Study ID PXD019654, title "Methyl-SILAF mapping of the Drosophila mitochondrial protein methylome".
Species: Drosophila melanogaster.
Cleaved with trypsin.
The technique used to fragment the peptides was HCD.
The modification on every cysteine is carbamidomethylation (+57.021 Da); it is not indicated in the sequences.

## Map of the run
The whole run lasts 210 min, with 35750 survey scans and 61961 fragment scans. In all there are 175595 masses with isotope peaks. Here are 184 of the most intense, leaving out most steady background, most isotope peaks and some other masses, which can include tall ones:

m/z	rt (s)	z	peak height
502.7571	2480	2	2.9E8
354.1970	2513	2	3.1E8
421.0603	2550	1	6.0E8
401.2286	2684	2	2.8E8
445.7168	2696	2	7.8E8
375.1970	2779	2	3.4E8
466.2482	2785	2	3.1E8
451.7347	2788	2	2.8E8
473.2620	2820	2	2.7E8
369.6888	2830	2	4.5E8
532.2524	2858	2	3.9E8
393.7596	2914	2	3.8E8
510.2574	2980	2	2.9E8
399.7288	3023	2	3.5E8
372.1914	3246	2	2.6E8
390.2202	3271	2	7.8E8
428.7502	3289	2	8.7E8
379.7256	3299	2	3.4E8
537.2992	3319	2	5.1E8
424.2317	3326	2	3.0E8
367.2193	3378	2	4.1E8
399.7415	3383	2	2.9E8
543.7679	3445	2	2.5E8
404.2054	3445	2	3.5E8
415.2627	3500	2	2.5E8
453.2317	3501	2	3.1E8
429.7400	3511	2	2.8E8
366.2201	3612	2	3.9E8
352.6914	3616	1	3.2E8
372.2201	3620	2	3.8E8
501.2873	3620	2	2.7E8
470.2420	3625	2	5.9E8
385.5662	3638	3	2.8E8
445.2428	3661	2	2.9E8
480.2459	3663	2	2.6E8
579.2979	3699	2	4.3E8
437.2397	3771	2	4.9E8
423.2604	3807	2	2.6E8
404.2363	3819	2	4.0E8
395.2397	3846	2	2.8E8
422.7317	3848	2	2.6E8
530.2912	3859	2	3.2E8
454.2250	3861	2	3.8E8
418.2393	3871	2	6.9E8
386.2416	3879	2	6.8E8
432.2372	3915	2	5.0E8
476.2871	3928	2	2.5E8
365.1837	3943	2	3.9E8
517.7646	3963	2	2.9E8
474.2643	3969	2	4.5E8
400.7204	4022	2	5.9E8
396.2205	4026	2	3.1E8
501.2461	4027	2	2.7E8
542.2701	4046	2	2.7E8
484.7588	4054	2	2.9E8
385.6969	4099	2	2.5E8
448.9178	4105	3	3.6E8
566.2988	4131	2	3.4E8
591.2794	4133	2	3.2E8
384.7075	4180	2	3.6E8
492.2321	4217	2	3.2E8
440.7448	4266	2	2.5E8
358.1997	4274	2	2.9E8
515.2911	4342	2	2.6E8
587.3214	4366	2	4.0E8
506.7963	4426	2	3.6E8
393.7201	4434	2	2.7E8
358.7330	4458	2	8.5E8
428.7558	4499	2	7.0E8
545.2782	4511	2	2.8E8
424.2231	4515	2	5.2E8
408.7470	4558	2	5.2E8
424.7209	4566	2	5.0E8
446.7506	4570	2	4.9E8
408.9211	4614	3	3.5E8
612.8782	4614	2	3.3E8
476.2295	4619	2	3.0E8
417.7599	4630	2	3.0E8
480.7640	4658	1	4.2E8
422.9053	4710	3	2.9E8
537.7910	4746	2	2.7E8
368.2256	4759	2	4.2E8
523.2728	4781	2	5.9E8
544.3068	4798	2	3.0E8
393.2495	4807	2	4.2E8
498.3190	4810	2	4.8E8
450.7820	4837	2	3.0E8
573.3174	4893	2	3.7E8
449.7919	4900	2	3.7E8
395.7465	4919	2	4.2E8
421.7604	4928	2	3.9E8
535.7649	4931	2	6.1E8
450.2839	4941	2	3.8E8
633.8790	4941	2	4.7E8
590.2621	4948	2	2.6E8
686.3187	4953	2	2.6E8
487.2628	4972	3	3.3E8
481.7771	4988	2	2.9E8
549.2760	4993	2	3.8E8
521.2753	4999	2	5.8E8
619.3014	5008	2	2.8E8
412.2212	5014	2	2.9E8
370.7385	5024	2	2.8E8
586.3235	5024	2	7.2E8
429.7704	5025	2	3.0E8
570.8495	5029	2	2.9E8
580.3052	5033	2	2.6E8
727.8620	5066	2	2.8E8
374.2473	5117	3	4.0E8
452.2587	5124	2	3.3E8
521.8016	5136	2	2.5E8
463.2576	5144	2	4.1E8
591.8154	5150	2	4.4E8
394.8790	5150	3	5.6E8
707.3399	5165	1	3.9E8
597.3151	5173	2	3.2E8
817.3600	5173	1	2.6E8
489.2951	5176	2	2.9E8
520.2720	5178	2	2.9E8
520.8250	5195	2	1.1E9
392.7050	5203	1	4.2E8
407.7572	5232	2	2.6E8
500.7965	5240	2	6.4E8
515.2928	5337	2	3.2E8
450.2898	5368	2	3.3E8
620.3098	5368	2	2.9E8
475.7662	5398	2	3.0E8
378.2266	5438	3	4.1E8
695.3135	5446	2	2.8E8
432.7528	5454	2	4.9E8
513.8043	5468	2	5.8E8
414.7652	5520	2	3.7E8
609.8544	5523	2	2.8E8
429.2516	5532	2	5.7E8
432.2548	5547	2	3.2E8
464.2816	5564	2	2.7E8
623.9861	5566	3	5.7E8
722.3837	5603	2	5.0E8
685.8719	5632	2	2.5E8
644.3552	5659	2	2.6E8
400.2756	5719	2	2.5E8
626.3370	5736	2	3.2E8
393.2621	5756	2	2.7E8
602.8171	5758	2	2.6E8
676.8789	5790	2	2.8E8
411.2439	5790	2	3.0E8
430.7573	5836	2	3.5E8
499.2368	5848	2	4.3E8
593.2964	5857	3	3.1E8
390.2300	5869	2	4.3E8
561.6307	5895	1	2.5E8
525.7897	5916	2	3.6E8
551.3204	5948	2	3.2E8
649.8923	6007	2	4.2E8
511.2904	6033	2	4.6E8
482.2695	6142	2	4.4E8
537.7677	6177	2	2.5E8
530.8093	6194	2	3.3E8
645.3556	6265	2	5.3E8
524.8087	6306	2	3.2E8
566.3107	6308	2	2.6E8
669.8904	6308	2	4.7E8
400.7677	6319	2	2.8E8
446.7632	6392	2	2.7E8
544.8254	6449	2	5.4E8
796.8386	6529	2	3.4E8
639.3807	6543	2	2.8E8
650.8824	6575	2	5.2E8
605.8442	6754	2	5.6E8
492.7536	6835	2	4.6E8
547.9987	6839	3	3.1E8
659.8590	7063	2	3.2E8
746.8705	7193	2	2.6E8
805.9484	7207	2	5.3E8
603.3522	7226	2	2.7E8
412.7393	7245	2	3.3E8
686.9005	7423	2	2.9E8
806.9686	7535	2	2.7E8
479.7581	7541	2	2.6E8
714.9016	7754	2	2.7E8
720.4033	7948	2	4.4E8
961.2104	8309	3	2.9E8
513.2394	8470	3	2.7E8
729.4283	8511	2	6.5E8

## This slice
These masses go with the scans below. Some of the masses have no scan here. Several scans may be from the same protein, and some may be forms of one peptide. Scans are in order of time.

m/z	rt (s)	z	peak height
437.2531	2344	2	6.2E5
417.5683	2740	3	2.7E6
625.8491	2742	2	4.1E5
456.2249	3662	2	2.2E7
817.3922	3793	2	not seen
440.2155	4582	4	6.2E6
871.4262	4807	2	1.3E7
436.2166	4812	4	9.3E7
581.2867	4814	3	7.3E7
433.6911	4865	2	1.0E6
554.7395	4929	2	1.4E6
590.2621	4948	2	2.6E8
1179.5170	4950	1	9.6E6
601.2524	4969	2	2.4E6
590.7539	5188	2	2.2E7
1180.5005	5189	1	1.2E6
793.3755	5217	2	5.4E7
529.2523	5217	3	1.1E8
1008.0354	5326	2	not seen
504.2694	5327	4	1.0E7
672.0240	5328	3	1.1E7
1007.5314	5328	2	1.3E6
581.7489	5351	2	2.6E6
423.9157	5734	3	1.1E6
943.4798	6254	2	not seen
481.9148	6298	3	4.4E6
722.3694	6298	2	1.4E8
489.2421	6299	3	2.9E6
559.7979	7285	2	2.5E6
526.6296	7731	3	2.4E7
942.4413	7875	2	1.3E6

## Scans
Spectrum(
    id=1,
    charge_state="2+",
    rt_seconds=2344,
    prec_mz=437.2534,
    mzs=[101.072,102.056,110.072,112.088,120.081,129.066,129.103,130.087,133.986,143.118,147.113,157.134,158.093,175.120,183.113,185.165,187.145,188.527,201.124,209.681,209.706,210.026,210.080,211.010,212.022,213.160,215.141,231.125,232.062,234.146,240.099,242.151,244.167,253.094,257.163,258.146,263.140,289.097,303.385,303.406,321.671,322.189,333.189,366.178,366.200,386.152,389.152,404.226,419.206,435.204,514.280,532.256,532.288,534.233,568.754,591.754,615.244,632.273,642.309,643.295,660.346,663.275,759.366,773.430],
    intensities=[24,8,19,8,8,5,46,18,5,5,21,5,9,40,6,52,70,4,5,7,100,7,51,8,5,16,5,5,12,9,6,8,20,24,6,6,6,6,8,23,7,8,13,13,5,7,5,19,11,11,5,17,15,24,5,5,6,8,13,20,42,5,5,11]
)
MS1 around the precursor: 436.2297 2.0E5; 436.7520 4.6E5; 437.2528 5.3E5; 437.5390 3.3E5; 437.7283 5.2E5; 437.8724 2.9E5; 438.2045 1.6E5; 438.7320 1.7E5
Assignment: VLQQAGTR at M+1
Confidence in the match: confident
Alternative assignments: none found
From: Transmembrane protein 242 (B8Q854)
What each peak is: a2 (185.165), y6 (660.346), y1 (175.120), Q immonium (101.072), y4 (404.226), b2 (213.160), y5 (532.288), y3 (333.189), y7 (773.430), y1-NH3 (158.093), R-NH3 immonium (112.088), y6-H2O++ (321.671), y5-H2O (514.280)

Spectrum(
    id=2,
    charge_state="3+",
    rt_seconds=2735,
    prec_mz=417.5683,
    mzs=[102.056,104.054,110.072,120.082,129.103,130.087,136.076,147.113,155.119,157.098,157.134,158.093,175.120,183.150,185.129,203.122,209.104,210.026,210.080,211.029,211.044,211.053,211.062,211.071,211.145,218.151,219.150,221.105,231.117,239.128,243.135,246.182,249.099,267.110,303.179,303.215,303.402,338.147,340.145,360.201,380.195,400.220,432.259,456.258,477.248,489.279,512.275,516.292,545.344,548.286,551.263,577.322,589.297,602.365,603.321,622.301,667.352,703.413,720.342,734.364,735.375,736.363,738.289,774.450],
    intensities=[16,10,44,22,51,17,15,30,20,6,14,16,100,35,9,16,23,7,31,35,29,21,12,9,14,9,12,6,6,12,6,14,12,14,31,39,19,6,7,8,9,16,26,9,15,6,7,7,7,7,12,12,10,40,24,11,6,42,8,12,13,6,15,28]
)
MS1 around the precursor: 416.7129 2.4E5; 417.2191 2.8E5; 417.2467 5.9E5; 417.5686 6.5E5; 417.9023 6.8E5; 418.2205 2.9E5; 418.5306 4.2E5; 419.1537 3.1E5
Assignment: PLEHATGIEKR
Confidence in the match: confident
Alternative assignments: none found
From: RH49324p (COX5B, Q86NN8)
What each peak is: y1 (175.120), H immonium (110.072), y6 (703.413), y5 (602.365), y2 (303.215), a2 (183.150), y7 (774.450), y3 (432.259), E immonium (102.056), y1-NH3 (158.093), b4 (477.248), b2 (211.145), b4++ (239.128), y10++ (577.322), LEH internal (380.195), y8++ (456.258), y4 (545.344), b5 (548.286), EHA internal (338.147)

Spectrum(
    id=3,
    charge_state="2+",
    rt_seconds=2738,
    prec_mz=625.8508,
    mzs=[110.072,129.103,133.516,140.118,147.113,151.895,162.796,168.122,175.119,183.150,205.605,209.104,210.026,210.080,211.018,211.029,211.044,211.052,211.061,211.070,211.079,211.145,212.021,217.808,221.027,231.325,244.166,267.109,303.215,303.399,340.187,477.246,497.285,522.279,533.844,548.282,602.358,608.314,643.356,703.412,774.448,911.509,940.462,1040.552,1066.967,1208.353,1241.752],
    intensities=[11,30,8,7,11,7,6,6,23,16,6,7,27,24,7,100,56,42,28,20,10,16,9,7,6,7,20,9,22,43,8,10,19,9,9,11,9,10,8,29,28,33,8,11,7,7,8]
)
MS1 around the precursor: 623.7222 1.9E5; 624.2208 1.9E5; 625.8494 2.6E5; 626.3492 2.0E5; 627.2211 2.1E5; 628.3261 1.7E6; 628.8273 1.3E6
The same neutral mass as scan 2, at another charge and at about the same time. Recurring here: scan 2's b2, b4, b5, y1, y2, y5, y6 and y7.
Assignment: PLEHATGIEKR
Confidence in the match: confident
Alternative assignments: none found
From: RH49324p (COX5B, Q86NN8)
What each peak is: y8 (911.509), y6 (703.412), y7 (774.448), y1 (175.119), y2 (303.215), a2 (183.150), b2 (211.145), y9 (1040.552), H immonium (110.072), b5 (548.282), b4 (477.246), y5 (602.358), b3 (340.187)

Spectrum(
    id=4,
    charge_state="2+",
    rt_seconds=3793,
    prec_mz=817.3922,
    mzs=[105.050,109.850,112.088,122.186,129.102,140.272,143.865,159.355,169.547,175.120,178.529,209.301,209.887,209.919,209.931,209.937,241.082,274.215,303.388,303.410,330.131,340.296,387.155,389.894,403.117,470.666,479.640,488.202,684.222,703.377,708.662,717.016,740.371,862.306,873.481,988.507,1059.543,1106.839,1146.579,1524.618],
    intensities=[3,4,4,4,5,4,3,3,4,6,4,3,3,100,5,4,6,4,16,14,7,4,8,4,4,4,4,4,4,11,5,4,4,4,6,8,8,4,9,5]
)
Assignment: [Acetyl]-SEAGTSADAVAAEKER
Confidence in the match: confident
Alternative assignments: none found
From: Transmembrane protein 242 (B8Q854)
What each peak is: y6 (703.377), y11 (1146.579), y9 (988.507), b4 (387.155), y10 (1059.543), b3 (330.131), y8 (873.481), y1 (175.120), b2-H2O (241.082), b5 (488.202), R-NH3 immonium (112.088)

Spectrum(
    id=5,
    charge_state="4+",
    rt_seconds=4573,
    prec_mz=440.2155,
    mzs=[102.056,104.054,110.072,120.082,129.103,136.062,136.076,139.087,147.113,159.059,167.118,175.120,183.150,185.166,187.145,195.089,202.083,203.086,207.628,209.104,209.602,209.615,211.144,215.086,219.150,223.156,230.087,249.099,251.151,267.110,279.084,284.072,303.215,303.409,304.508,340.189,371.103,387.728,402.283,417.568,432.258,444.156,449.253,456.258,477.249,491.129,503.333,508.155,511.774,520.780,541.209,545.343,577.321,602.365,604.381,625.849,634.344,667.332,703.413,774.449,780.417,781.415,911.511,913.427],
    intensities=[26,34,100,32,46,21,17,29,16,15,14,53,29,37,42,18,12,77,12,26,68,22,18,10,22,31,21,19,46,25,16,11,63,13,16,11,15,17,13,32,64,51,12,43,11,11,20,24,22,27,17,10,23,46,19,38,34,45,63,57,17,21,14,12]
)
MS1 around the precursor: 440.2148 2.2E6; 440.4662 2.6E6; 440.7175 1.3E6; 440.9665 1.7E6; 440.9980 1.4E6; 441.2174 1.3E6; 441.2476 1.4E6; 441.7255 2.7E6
Relative to scan 3, this peptide measures about 507.15 Da heavier. The peaks in common include that scan's y1, y2, y5, y6, y7 and y8.
Assignment: M[Oxidation]MNDPLEHATGIEKR
Confidence in the match: possible
Alternative assignments: MM[Oxidation]NDPLEHATGIEKR - possible
From: RH49324p (COX5B, Q86NN8)
What each peak is (top candidate): H immonium (110.072), y3 (432.258), y2 (303.215), y6 (703.413), y7 (774.449), y1 (175.120), b4-CH4SO (444.156), y5 (602.365), y8++ (456.258), y11++ (625.849), M immonium (104.054), y11+++ (417.568), PL-CO internal (183.150), y9++ (520.780), HA internal (209.104), E immonium (102.056), EH internal (267.110), b4 (508.155), y10++ (577.321), y9-H2O++ (511.774), EH-H2O internal (249.099), PL internal (211.144), y7++ (387.728), b5-CH4SO (541.209), y8+++ (304.508), b2 (279.084), y8 (911.511), y3-H2O++ (207.628), PLEH internal (477.249), PLE internal (340.189), b4-NH3 (491.129), b2-CH4SO (215.086), y4 (545.343)
Looks chimeric with: HLPTLTHDELTTVRK, 4+, precursor 441.00. Ions: y1 (147.113), b2 (251.151), y3 (402.283), b4 (449.253), y4 (503.333), y5 (604.381)

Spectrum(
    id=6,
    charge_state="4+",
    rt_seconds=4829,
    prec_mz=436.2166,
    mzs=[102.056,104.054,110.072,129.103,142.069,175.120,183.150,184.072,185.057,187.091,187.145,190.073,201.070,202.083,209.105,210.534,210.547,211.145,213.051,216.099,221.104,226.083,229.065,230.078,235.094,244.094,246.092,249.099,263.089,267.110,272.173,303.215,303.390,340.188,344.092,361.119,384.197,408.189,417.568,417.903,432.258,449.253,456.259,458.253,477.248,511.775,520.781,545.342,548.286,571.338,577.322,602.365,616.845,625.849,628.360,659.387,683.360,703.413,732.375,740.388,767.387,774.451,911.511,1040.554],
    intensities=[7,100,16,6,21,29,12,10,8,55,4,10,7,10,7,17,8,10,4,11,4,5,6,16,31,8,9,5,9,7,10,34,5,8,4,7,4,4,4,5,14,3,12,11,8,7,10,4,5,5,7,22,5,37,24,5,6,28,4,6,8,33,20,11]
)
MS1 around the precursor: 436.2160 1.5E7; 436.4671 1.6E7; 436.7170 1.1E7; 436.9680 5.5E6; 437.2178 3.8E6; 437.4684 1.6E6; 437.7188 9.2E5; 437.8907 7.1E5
Relative to scan 3, the neutral mass is about 491.15 Da heavier. Shared peaks include scan 3's y1, y2, y5, y6, y7, y8 and y9.
Assignment: MMNDPLEHATGIEKR
Confidence in the match: confident
Alternative assignments: none found
From: RH49324p (COX5B, Q86NN8)
What each peak is: M immonium (104.054), y11++ (625.849), y2 (303.215), y7 (774.451), a2 (235.094), y1 (175.120), y6 (703.413), y5 (602.365), y8 (911.511), ND internal (230.078), H immonium (110.072), y3 (432.258), y8++ (456.259), PL-CO internal (183.150), y9 (1040.554), PL internal (211.145), ND-CO internal (202.083), y9++ (520.781), MN internal (246.092), b2 (263.089), PLE internal (340.188), PLEH internal (477.248), EH internal (267.110), E immonium (102.056), y10++ (577.322), MND internal (361.119), y9-H2O++ (511.775), HA internal (209.105), y13++ (740.388), y12++ (683.360), EH-H2O internal (249.099), PLEHA internal (548.286), y11+++ 13C (417.903), y11-H2O++ (616.845), y11+++ (417.568), y4 (545.342)

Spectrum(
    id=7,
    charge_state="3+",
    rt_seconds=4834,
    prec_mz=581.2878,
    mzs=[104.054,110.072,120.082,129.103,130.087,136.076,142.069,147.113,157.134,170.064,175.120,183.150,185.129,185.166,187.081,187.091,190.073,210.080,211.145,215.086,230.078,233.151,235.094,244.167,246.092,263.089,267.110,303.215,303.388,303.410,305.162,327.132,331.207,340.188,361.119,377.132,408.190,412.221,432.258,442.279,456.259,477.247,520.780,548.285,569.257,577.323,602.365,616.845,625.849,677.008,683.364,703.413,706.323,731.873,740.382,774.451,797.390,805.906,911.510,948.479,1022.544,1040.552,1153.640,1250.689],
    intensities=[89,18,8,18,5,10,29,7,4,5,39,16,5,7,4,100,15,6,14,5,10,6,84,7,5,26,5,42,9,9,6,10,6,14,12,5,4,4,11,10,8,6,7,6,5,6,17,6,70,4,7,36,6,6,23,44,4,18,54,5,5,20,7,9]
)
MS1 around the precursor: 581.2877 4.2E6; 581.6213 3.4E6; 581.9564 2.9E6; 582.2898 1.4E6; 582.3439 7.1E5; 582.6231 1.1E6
The same neutral mass as scan 6, at another charge and at about the same time. The peaks in common include that scan's y8, y8++, y9, y9++, y10++, y11++, y12++ and y13++.
Assignment: MMNDPLEHATGIEKR
Confidence in the match: confident
Alternative assignments: none found
From: RH49324p (COX5B, Q86NN8)
What each peak is: M immonium (104.054), a2 (235.094), y11++ (625.849), y8 (911.510), y7 (774.451), y2 (303.215), y1 (175.120), y6 (703.413), b2 (263.089), y13++ (740.382), y9 (1040.552), H immonium (110.072), y14++ (805.906), y5 (602.365), PL-CO internal (183.150), PLE internal (340.188), PL internal (211.145), MND internal (361.119), y3 (432.258), ND internal (230.078), NDP internal (327.132), y11 (1250.689), y8++ (456.259), y12++ (683.364), y10 (1153.640), y9++ (520.780), PLEHA internal (548.285), y13-NH3++ (731.873), y11-H2O++ (616.845), y10++ (577.323), PLEH internal (477.247), EH internal (267.110), b3 (377.132), MN internal (246.092), y9-H2O (1022.544), y14-NH3++ (797.390)

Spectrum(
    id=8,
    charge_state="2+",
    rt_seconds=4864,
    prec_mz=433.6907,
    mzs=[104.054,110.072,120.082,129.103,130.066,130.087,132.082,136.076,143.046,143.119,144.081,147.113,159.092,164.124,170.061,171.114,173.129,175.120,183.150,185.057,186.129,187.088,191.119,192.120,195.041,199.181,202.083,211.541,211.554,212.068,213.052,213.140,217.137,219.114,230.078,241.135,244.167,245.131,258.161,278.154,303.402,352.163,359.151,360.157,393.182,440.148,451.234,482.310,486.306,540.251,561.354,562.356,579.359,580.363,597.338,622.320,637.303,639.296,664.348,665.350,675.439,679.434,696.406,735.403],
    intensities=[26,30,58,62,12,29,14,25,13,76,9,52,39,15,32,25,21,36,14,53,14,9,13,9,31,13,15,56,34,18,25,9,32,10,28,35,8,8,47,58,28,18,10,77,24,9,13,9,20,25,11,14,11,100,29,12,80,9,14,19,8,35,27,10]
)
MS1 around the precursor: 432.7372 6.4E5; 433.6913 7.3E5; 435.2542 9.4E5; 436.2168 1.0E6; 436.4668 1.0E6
Assignment: DNPFDMK
Confidence in the match: confident
Alternative assignments: none found
From: RH49324p (COX5B, Q86NN8)
What each peak is: y5 (637.303), PFD internal (360.157), y1-H2O (129.103), F immonium (120.082), y2 (278.154), y1 (147.113), y1-NH3 (130.087), b2 (230.078), M immonium (104.054), y4 (540.251), b2-NH3 (213.052), y3 (393.182), b2-H2O (212.068), a2 (202.083)

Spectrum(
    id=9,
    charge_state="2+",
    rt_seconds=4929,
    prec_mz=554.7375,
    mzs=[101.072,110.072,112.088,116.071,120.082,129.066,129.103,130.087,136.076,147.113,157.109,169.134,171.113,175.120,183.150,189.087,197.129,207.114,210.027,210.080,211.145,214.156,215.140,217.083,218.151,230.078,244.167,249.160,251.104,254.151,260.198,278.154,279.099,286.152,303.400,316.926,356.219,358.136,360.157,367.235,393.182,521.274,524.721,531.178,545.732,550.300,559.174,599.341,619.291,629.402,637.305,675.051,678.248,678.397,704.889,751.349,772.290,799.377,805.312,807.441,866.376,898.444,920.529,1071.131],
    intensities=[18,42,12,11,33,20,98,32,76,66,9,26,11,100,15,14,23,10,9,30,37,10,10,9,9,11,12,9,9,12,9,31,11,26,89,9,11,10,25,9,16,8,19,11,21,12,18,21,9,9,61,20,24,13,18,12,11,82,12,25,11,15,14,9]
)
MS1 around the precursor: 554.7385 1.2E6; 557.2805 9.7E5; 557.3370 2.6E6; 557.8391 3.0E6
Relative to scan 8, the neutral mass is about 242.09 Da heavier. Recurring here: scan 8's y1, y2, y3 and y5.
Assignment: AGNDNPFDMK
Confidence in the match: probable
Alternative assignments: none found
From: RH49324p (COX5B, Q86NN8)
What each peak is: y1-H2O (129.103), y1 (147.113), y5 (637.305), F immonium (120.082), y1-NH3 (130.087), y2 (278.154), PFD internal (360.157), parent-H2O++ (545.732), b2 (129.066), a2 (101.072), y3 (393.182), y6 (751.349), y7 (866.376), b4 (358.136), y5-H2O (619.291)

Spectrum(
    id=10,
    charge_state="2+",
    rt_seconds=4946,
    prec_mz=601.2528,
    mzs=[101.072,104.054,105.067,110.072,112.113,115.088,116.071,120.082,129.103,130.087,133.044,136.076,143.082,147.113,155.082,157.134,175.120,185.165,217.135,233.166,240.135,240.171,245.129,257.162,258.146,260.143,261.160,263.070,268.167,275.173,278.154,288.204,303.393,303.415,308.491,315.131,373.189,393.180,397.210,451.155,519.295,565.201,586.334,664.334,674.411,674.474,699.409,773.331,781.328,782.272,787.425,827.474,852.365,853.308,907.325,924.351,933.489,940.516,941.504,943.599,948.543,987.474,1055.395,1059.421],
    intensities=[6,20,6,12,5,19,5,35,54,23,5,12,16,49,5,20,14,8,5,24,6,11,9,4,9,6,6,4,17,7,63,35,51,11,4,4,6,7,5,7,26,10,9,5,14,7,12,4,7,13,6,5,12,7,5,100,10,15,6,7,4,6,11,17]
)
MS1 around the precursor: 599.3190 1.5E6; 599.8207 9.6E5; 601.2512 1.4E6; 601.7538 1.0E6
Compared with scan 9, the neutral mass is about 93.03 Da heavier. Shared peaks include scan 9's y1, y2 and y3. Shifted by that mass: scan 9's b4 to 451.155 (b5 here).
Assignment: AAGNDNPFDMK with a sodium ion in place of a proton (+21.982 Da) (unlocalised)
Confidence in the match: probable
Alternative assignments: none found
From: RH49324p (COX5B, Q86NN8)
What each peak is: b9 (924.351), y2 (278.154), y1-H2O (129.103), y1 (147.113), F immonium (120.082), y1-NH3 (130.087), M immonium (104.054), a2 (115.088), y9 (1059.421), b2 (143.082), b10 (1055.395), b6 (565.201), PF internal (245.129), b5 (451.155), y3 (393.180), y2-H2O (260.143), b9-NH3 (907.325), PF-CO internal (217.135)

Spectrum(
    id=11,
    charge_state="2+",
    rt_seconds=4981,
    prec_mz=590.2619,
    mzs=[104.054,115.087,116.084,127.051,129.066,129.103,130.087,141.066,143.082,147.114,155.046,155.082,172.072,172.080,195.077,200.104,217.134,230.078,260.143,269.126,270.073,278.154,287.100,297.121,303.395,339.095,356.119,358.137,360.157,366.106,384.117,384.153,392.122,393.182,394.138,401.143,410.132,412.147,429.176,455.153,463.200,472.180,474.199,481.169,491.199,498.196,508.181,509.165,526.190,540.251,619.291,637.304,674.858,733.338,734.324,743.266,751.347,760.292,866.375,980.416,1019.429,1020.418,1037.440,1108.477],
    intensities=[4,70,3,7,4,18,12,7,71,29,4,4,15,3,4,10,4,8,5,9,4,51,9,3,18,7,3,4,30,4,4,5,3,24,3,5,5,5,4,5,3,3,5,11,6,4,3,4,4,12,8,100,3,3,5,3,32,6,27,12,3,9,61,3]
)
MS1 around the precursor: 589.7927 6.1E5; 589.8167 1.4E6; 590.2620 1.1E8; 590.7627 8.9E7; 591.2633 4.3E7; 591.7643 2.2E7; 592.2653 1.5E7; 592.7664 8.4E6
Relative to scan 10, this peptide measures about 21.98 Da lighter. The peaks in common include that scan's b2, y1, y2 and y3. Shifted by that mass: that scan's b5 to 429.176, y9 to 1037.440.
Assignment: AAGNDNPFDMK
Confidence in the match: confident
Alternative assignments: none found
From: RH49324p (COX5B, Q86NN8)
What each peak is: y5 (637.304), b2 (143.082), a2 (115.087), y9 (1037.440), y2 (278.154), y6 (751.347), PFD internal (360.157), y1 (147.114), y7 (866.375), y3 (393.182), y1-H2O (129.103), GN internal (172.072), y4 (540.251), y1-NH3 (130.087), y8 (980.416), b3 (200.104), y9-NH3 (1020.418), GND internal (287.100), ND internal (230.078), y5-H2O (619.291), PFDM internal (491.199), y6-NH3 (734.324), b5-NH3 (412.147), GNDN internal (401.143), DNPF internal (474.199), y2-H2O (260.143), b6-NH3 (526.190), AGND internal (358.137), AG internal (129.066), b5 (429.176), M immonium (104.054), y10 (1108.477), y6-H2O (733.338), b4-NH3 (297.121), y9-H2O (1019.429)

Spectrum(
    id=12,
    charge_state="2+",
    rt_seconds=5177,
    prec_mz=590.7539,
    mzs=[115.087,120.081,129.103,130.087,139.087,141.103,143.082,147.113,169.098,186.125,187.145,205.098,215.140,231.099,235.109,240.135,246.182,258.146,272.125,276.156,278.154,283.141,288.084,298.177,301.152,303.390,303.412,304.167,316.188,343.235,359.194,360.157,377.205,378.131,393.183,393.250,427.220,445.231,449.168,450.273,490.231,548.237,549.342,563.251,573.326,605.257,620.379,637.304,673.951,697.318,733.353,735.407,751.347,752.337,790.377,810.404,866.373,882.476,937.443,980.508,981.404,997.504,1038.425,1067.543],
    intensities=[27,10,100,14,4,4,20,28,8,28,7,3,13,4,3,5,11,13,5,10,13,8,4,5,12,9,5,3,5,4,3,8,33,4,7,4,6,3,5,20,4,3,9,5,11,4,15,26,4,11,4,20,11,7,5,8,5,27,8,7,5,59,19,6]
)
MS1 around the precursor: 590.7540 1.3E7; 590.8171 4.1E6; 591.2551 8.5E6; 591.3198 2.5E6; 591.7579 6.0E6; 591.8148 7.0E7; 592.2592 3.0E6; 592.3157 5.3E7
Against scan 11, this peptide measures about 0.98 Da heavier. Recurring here: that scan's b2, y1, y2, y3, y5, y6 and y7. Moved by the same mass: that scan's y8 to 981.404, y9 to 1038.425.
Assignment: AAGN[Deamidated]DNPFDMK
Confidence in the match: confident
Alternative assignments: none found
From: RH49324p (COX5B, Q86NN8)
What each peak is: y1-H2O (129.103), y1 (147.113), a2 (115.087), y5 (637.304), b2 (143.082), y9 (1038.425), y1-NH3 (130.087), y2 (278.154), y6 (751.347), F immonium (120.081), PFD internal (360.157), y3 (393.183), y7 (866.373), y8 (981.404), GN[Deamidated]D internal (288.084)

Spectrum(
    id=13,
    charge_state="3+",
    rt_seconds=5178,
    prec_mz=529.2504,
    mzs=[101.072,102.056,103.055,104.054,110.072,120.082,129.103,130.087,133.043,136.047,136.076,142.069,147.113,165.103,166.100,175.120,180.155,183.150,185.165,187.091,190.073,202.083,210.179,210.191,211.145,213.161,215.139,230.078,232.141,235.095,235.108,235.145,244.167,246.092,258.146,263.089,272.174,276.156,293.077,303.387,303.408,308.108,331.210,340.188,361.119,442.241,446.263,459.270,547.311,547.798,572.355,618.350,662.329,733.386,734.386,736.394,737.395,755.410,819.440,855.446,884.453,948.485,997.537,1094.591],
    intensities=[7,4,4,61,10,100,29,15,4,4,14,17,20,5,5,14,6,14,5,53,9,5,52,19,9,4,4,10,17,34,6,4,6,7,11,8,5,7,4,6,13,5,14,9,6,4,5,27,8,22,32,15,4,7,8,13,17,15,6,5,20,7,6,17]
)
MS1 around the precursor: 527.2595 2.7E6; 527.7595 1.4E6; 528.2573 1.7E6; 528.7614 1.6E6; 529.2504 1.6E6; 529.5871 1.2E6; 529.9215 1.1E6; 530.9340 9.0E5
Compared with scan 6, the neutral mass is about 156.11 Da lighter. The peaks in common include scan 6's b2. Shifted by that mass: scan 6's y3 to 276.156 (y2 here), y5 to 446.263 (y4 here), y6 to 547.311 (y5 here), y7 to 618.350 (y6 here), y8 to 755.410 (y7 here).
Assignment: MMNDPLEHATGIEK
Confidence in the match: confident
Alternative assignments: none found
From: RH49324p (COX5B, Q86NN8)
What each peak is: M immonium (104.054), a2 (235.095), y1-H2O (129.103), y10++ (547.798), y1 (147.113), y8 (884.453), y10 (1094.591), y7-H2O (737.395), y7 (755.410), y6 (618.350), y1-NH3 (130.087), y2-H2O (258.146), H immonium (110.072), PLE internal (340.188), b2 (263.089), y5 (547.311), y2 (276.156), y9 (997.537), MND internal (361.119), y4 (446.263), E immonium (102.056), y12++ (662.329)

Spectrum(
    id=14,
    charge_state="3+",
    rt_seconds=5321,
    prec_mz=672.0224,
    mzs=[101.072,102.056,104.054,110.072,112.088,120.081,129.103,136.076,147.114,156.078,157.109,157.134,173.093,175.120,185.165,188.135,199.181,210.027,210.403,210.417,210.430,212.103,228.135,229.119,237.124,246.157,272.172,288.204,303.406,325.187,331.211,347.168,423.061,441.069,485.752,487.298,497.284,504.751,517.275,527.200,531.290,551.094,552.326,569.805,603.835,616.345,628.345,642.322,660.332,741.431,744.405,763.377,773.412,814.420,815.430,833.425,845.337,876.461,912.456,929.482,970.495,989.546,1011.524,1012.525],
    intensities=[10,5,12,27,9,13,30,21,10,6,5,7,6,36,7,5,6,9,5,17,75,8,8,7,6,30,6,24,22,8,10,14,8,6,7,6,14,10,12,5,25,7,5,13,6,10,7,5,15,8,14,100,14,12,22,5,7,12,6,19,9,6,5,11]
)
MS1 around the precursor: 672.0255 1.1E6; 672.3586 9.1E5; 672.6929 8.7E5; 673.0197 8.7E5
Assignment: RGAGTKENPNLIPSAFDAR
Confidence in the match: probable
Alternative assignments: none found
From: RH49324p (COX5B, Q86NN8)
What each peak is: y7 (763.377), y1 (175.120), y2 (246.157), y18++ (929.482), F immonium (120.081), b11++ (569.805), b8 (814.420), y8 (876.461), b10-NH3++ (504.751), R-NH3 immonium (112.088), PNL internal (325.187), y9 (989.546), y1-H2O (157.109), E immonium (102.056)

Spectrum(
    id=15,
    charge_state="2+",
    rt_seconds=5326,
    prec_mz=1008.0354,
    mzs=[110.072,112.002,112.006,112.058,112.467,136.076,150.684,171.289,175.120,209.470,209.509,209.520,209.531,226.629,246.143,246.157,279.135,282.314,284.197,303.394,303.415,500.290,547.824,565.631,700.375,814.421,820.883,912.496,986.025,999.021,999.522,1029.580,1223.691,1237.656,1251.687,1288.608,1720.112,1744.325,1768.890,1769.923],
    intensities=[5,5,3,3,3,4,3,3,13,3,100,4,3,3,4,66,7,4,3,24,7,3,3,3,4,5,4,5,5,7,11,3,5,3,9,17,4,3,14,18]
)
Assignment: RGAGTKENPNLIPSAFDAR at M+1
Confidence in the match: probable
Alternative assignments: none found
From: RH49324p (COX5B, Q86NN8)
What each peak is: y2 (246.157), b17 (1768.890), y1 (175.120), parent-NH3++ 13C (999.522), b12 (1251.687), parent-NH3++ (999.021), a12 (1223.691), b8 (814.421), b7 (700.375)

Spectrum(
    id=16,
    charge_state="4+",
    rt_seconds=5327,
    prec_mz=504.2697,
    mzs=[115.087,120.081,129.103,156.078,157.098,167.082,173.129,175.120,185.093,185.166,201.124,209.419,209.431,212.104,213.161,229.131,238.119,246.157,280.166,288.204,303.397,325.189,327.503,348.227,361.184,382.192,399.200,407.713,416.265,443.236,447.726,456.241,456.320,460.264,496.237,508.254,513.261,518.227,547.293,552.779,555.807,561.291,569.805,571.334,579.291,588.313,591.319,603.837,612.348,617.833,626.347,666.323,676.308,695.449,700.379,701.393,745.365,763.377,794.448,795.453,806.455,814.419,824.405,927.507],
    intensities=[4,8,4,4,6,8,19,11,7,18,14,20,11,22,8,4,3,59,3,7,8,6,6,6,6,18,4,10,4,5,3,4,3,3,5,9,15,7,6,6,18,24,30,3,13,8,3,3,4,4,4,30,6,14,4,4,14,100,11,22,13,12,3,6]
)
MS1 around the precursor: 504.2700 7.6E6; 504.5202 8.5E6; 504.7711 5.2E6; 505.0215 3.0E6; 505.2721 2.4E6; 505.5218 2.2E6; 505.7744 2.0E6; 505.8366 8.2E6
The same neutral mass as scan 14, at another charge and at about the same time. Recurring here: scan 14's b8, b11++, y1, y2 and y7.
Assignment: RGAGTKENPNLIPSAFDAR
Confidence in the match: confident
Alternative assignments: none found
From: RH49324p (COX5B, Q86NN8)
What each peak is: y7 (763.377), y2 (246.157), b11++ (569.805), y6 (666.323), b11-NH3++ (561.291), NP internal (212.104), y7++ (382.192), b10++ (513.261), y7-H2O (745.365), y5 (579.291), b8 (814.419), y1 (175.120), b8++ (407.713), y4 (508.254), F immonium (120.081), PS-H2O internal (167.082), PS internal (185.093), PSAFD internal (518.227), y3 (361.184), PNL internal (325.189), PS-CO internal (157.098), b5 (443.236), b12++ (626.347), b9++ (456.241), b8-NH3++ (399.200), b12-NH3++ (617.833), b7 (700.379), y2-NH3 (229.131), b6 (571.334), b9-NH3++ (447.726)

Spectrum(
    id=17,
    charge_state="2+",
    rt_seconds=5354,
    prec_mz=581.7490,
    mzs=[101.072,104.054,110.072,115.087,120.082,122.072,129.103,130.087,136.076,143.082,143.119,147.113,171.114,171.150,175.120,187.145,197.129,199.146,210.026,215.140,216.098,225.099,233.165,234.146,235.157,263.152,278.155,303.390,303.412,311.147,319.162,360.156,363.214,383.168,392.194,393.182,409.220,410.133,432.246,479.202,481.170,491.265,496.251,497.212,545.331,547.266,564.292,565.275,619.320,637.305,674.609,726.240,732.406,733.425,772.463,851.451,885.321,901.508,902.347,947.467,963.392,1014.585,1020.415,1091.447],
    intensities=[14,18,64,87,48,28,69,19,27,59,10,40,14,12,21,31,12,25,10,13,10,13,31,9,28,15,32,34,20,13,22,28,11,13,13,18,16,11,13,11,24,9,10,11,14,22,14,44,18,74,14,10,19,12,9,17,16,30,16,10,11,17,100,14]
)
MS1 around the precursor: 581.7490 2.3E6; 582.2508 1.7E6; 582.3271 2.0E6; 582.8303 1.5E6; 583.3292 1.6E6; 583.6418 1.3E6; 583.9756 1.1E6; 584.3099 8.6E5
Assignment: AAGNDN[Ammonia-loss]PFDMK
Confidence in the match: possible
Alternative assignments: AAGN[Ammonia-loss]DNPFDMK - unlikely
From: RH49324p (COX5B, Q86NN8), if the peptide is right
What each peak is (top candidate): y9 (1020.415), a2 (115.087), y5 (637.305), y1-H2O (129.103), b2 (143.082), F immonium (120.082), y1 (147.113), y2 (278.155), PFD internal (360.156), y1-NH3 (130.087), M immonium (104.054), y3 (393.182), y10 (1091.447), y8 (963.392)

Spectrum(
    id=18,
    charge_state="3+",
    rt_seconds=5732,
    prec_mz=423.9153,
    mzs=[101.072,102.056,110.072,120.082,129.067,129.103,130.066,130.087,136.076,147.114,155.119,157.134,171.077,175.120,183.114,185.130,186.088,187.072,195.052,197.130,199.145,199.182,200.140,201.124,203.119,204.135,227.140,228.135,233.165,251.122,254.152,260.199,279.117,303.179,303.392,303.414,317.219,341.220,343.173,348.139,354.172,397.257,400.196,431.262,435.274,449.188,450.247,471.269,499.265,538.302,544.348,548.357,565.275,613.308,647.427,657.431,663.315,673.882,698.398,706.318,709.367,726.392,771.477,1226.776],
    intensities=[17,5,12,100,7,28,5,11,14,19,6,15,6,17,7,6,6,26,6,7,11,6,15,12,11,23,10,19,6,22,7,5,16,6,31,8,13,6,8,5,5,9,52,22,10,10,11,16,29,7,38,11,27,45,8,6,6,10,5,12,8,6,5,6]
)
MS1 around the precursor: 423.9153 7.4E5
Assignment: RADGVNILNLGK
Confidence in the match: confident
Alternative assignments: none found
From: Small ribosomal subunit protein uS2 (sta, P38979)
What each peak is: b4 (400.196), b6 (613.308), y5 (544.348), b5 (499.265), y1-H2O (129.103), y2 (204.135), y4 (431.262), y1 (147.114), a5 (471.269), y3 (317.219), y1-NH3 (130.087), b7-NH3 (709.367), b3 (343.173), y6 (657.431), b7 (726.392), NIL internal (341.220), a7 (698.398), y7 (771.477)

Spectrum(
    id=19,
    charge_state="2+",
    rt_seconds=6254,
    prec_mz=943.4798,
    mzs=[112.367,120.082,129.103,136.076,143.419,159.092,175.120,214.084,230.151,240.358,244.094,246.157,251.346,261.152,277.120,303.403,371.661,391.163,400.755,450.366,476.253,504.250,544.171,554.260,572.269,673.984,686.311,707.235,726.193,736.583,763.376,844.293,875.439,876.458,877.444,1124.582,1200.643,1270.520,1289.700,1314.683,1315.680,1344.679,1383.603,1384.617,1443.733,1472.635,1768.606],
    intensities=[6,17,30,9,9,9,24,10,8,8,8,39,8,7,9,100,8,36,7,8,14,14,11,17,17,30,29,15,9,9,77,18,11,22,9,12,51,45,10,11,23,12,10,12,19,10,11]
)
Assignment: [Formyl]-GAGTKENPNLIPSAFDAR
Confidence in the match: unlikely
Alternative assignments: none found
From: RH49324p (COX5B, Q86NN8), if the peptide is right
What each peak is: y7 (763.376), y11 (1200.643), y2 (246.157), b7 (686.311), y1 (175.120), y8 (876.458), y13 (1443.733), b6 (572.269), b6-H2O (554.260), F immonium (120.082), y12 (1314.683), b3 (214.084)

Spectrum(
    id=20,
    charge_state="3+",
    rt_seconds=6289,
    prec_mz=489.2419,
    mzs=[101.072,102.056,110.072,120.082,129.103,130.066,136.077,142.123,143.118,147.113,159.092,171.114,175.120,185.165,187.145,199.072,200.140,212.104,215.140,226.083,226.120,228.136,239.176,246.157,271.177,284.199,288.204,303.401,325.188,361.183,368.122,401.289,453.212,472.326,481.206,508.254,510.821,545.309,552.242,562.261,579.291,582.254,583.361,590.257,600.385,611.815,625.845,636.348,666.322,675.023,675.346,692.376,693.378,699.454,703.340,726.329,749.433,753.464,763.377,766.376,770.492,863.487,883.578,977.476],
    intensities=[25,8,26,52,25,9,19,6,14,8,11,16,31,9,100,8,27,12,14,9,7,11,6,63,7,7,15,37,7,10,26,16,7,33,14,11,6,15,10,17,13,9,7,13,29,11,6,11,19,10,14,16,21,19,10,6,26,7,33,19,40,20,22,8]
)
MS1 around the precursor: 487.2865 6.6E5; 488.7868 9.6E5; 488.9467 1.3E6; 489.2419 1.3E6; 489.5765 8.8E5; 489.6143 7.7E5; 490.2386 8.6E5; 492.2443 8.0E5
Against scan 14, this peptide measures about 548.34 Da lighter. The peaks in common include scan 14's y1, y2 and y7.
Assignment: ENPNLIPSAFDAR and a sodium ion in place of a proton (+21.982 Da), position not fixed by the fragments
Confidence in the match: probable
Alternative assignments: none found
From: RH49324p (COX5B, Q86NN8)
What each peak is: y2 (246.157), F immonium (120.082), y7 (763.377), y1 (175.120), y6 (666.322), y5-NH3 (562.261), a6 (675.346), b5 (590.257), y5 (579.291), y4 (508.254), b6 (703.340), y3 (361.183), PNL internal (325.188)

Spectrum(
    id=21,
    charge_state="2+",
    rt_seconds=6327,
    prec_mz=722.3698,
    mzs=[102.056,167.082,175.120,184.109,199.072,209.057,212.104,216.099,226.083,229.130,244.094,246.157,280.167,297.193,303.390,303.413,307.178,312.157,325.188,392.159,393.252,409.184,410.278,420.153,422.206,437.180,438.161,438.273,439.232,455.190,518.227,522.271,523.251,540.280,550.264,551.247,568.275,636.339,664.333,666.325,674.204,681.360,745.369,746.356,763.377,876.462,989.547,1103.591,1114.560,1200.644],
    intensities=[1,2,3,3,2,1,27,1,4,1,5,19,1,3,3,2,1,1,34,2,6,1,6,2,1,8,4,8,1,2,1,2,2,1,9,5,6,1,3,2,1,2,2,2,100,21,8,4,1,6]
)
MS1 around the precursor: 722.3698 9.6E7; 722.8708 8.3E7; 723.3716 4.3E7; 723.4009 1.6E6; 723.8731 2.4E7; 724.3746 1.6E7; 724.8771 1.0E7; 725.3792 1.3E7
Relative to scan 20, the neutral mass is about 21.98 Da lighter. Recurring here: scan 20's y1, y2, y6 and y7. Moved by the same mass: scan 20's b5 to 568.275, b6 to 681.360.
Assignment: ENPNLIPSAFDAR
Confidence in the match: confident
Alternative assignments: none found
From: RH49324p (COX5B, Q86NN8)
What each peak is: y7 (763.377), PNL internal (325.188), NP internal (212.104), y8 (876.462), y2 (246.157), b5-H2O (550.264), b4-H2O (437.180), y9 (989.547), PNLI internal (438.273), b5 (568.275), y11 (1200.644), b2 (244.094), b5-NH3 (551.247), b4-NH3 (438.161), b2-H2O (226.083), y10 (1103.591), NP-CO internal (184.109), y1 (175.120), b6-NH3 (664.333), b4 (455.190), b6 (681.360), y6 (666.325), y7-H2O (745.369), y7-NH3 (746.356), a1 (102.056), y2-NH3 (229.130), a5 (540.280), a2 (216.099), PSAFD internal (518.227), NPNL internal (439.232)

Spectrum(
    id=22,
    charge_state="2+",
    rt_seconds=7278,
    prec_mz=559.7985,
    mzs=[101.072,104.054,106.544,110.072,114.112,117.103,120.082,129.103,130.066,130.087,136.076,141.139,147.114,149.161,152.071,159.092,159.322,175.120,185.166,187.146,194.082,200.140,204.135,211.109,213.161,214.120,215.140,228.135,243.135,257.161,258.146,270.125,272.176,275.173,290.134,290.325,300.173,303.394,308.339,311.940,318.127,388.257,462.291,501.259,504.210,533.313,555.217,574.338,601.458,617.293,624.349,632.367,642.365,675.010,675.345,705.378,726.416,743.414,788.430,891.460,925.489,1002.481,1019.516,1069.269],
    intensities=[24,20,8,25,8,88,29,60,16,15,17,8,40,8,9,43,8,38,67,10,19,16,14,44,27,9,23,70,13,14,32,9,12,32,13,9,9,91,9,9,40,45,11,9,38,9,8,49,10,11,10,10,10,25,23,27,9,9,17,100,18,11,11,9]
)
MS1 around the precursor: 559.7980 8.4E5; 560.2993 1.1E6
Assignment: VQWMWLQK
Confidence in the match: confident
Alternative assignments: none found
From: RH49324p (COX5B, Q86NN8)
What each peak is: y6 (891.460), b2 (228.135), y1-H2O (129.103), y4 (574.338), y3 (388.257), b2-NH3 (211.109), W immonium (159.092), y1 (147.114), WMW internal (504.210), y2 (275.173), y2-NH3 (258.146), y5 (705.378), Q immonium (101.072), M immonium (104.054), a2 (200.140), y1-NH3 (130.087), y2-H2O (257.161), WMWL internal (617.293), y7 (1019.516)

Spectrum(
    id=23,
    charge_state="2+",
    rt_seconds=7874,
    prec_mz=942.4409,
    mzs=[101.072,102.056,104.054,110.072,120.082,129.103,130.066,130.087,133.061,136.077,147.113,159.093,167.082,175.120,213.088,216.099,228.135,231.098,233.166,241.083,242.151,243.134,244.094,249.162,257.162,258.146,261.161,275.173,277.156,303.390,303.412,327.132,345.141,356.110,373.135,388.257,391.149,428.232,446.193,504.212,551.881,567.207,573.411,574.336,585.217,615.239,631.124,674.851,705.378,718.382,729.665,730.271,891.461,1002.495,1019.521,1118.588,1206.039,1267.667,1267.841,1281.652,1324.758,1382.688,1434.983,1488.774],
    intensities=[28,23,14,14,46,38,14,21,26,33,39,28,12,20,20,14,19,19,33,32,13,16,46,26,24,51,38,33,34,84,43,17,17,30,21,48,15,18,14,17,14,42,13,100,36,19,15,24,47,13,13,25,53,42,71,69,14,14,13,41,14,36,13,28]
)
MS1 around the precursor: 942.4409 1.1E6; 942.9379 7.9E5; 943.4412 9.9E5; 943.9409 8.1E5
Compared with scan 22, the neutral mass is about 765.28 Da heavier. Recurring here: scan 22's y1, y2, y3, y4, y5, y6 and y7.
Assignment: EEDQTYVQWMWLQK
Confidence in the match: confident
Alternative assignments: none found
From: RH49324p (COX5B, Q86NN8)
What each peak is: y4 (574.336), y7 (1019.521), y8 (1118.588), y6 (891.461), y2-NH3 (258.146), y3 (388.257), y5 (705.378), DQ internal (244.094), y7-NH3 (1002.495), y9 (1281.652), y1 (147.113), y1-H2O (129.103), b5-H2O (585.217), y10 (1382.688), y2 (275.173), Y immonium (136.077), b2-H2O (241.083), b3-H2O (356.110), Q immonium (101.072), W immonium (159.093), y2-H2O (257.162), a1 (102.056), y1-NH3 (130.087), EDQ internal (373.135), a2 (231.098), VQ internal (228.135), WLQ internal (428.232), DQT-H2O internal (327.132), WMW internal (504.212), DQT internal (345.141), DQ-CO internal (216.099), M immonium (104.054), LQ internal (242.151)

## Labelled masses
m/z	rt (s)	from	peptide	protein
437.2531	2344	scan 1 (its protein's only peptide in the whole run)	VLQQAGTR at M+1	Transmembrane protein 242 (B8Q854) (rests on one peptide)
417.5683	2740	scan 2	PLEHATGIEKR	COX5B
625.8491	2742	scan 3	PLEHATGIEKR	COX5B
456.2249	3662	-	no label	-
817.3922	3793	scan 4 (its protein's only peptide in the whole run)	[Acetyl]-SEAGTSADAVAAEKER	Transmembrane protein 242 (B8Q854) (rests on one peptide)
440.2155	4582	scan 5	M[Oxidation]MNDPLEHATGIEKR (site uncertain)	COX5B
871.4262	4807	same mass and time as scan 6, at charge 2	MMNDPLEHATGIEKR	COX5B
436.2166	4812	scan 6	MMNDPLEHATGIEKR	COX5B
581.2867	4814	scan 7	MMNDPLEHATGIEKR	COX5B
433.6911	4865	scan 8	DNPFDMK	COX5B
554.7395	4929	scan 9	AGNDNPFDMK	COX5B
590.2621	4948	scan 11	AAGNDNPFDMK	COX5B
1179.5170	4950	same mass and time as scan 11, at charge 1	AAGNDNPFDMK	COX5B
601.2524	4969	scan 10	AAGNDNPFDMK with a sodium ion in place of a proton (+21.982 Da); the site is not settled	COX5B
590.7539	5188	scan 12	AAGN[Deamidated]DNPFDMK	COX5B
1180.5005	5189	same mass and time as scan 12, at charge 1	AAGN[Deamidated]DNPFDMK	COX5B
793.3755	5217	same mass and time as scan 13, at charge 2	MMNDPLEHATGIEK	COX5B
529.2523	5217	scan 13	MMNDPLEHATGIEK	COX5B
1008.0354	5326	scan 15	RGAGTKENPNLIPSAFDAR at M+1	COX5B
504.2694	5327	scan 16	RGAGTKENPNLIPSAFDAR	COX5B
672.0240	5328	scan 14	RGAGTKENPNLIPSAFDAR	COX5B
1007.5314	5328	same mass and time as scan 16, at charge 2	RGAGTKENPNLIPSAFDAR	COX5B
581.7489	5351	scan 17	AAGNDN[Ammonia-loss]PFDMK (only a guess)	COX5B, if the peptide is right
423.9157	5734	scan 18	RADGVNILNLGK	sta
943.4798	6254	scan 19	[Formyl]-GAGTKENPNLIPSAFDAR (only a guess)	COX5B, if the peptide is right
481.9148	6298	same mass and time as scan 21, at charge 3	ENPNLIPSAFDAR	COX5B
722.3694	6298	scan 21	ENPNLIPSAFDAR	COX5B
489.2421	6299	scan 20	ENPNLIPSAFDAR and a sodium ion in place of a proton (+21.982 Da), position not fixed by the fragments	COX5B
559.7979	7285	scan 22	VQWMWLQK	COX5B
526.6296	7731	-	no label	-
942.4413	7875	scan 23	EEDQTYVQWMWLQK	COX5B

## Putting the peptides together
- Scans 1 and 4: 2 peptides of Transmembrane protein 242 (B8Q854). These scans cover residues 2-17 and 53-60 of its 146 residues.
- Scans 2, 3, 5, 6, 7, 8, 9, 10, 11, 12, 13, 14, 15, 16, 20, 21, 22 and 23: 10 peptides of RH49324p (COX5B, Q86NN8). These scans cover residues 62-76, 82-92, 96-114 and 121-134 of its 154 residues. Scans 17 and 19 may belong here too.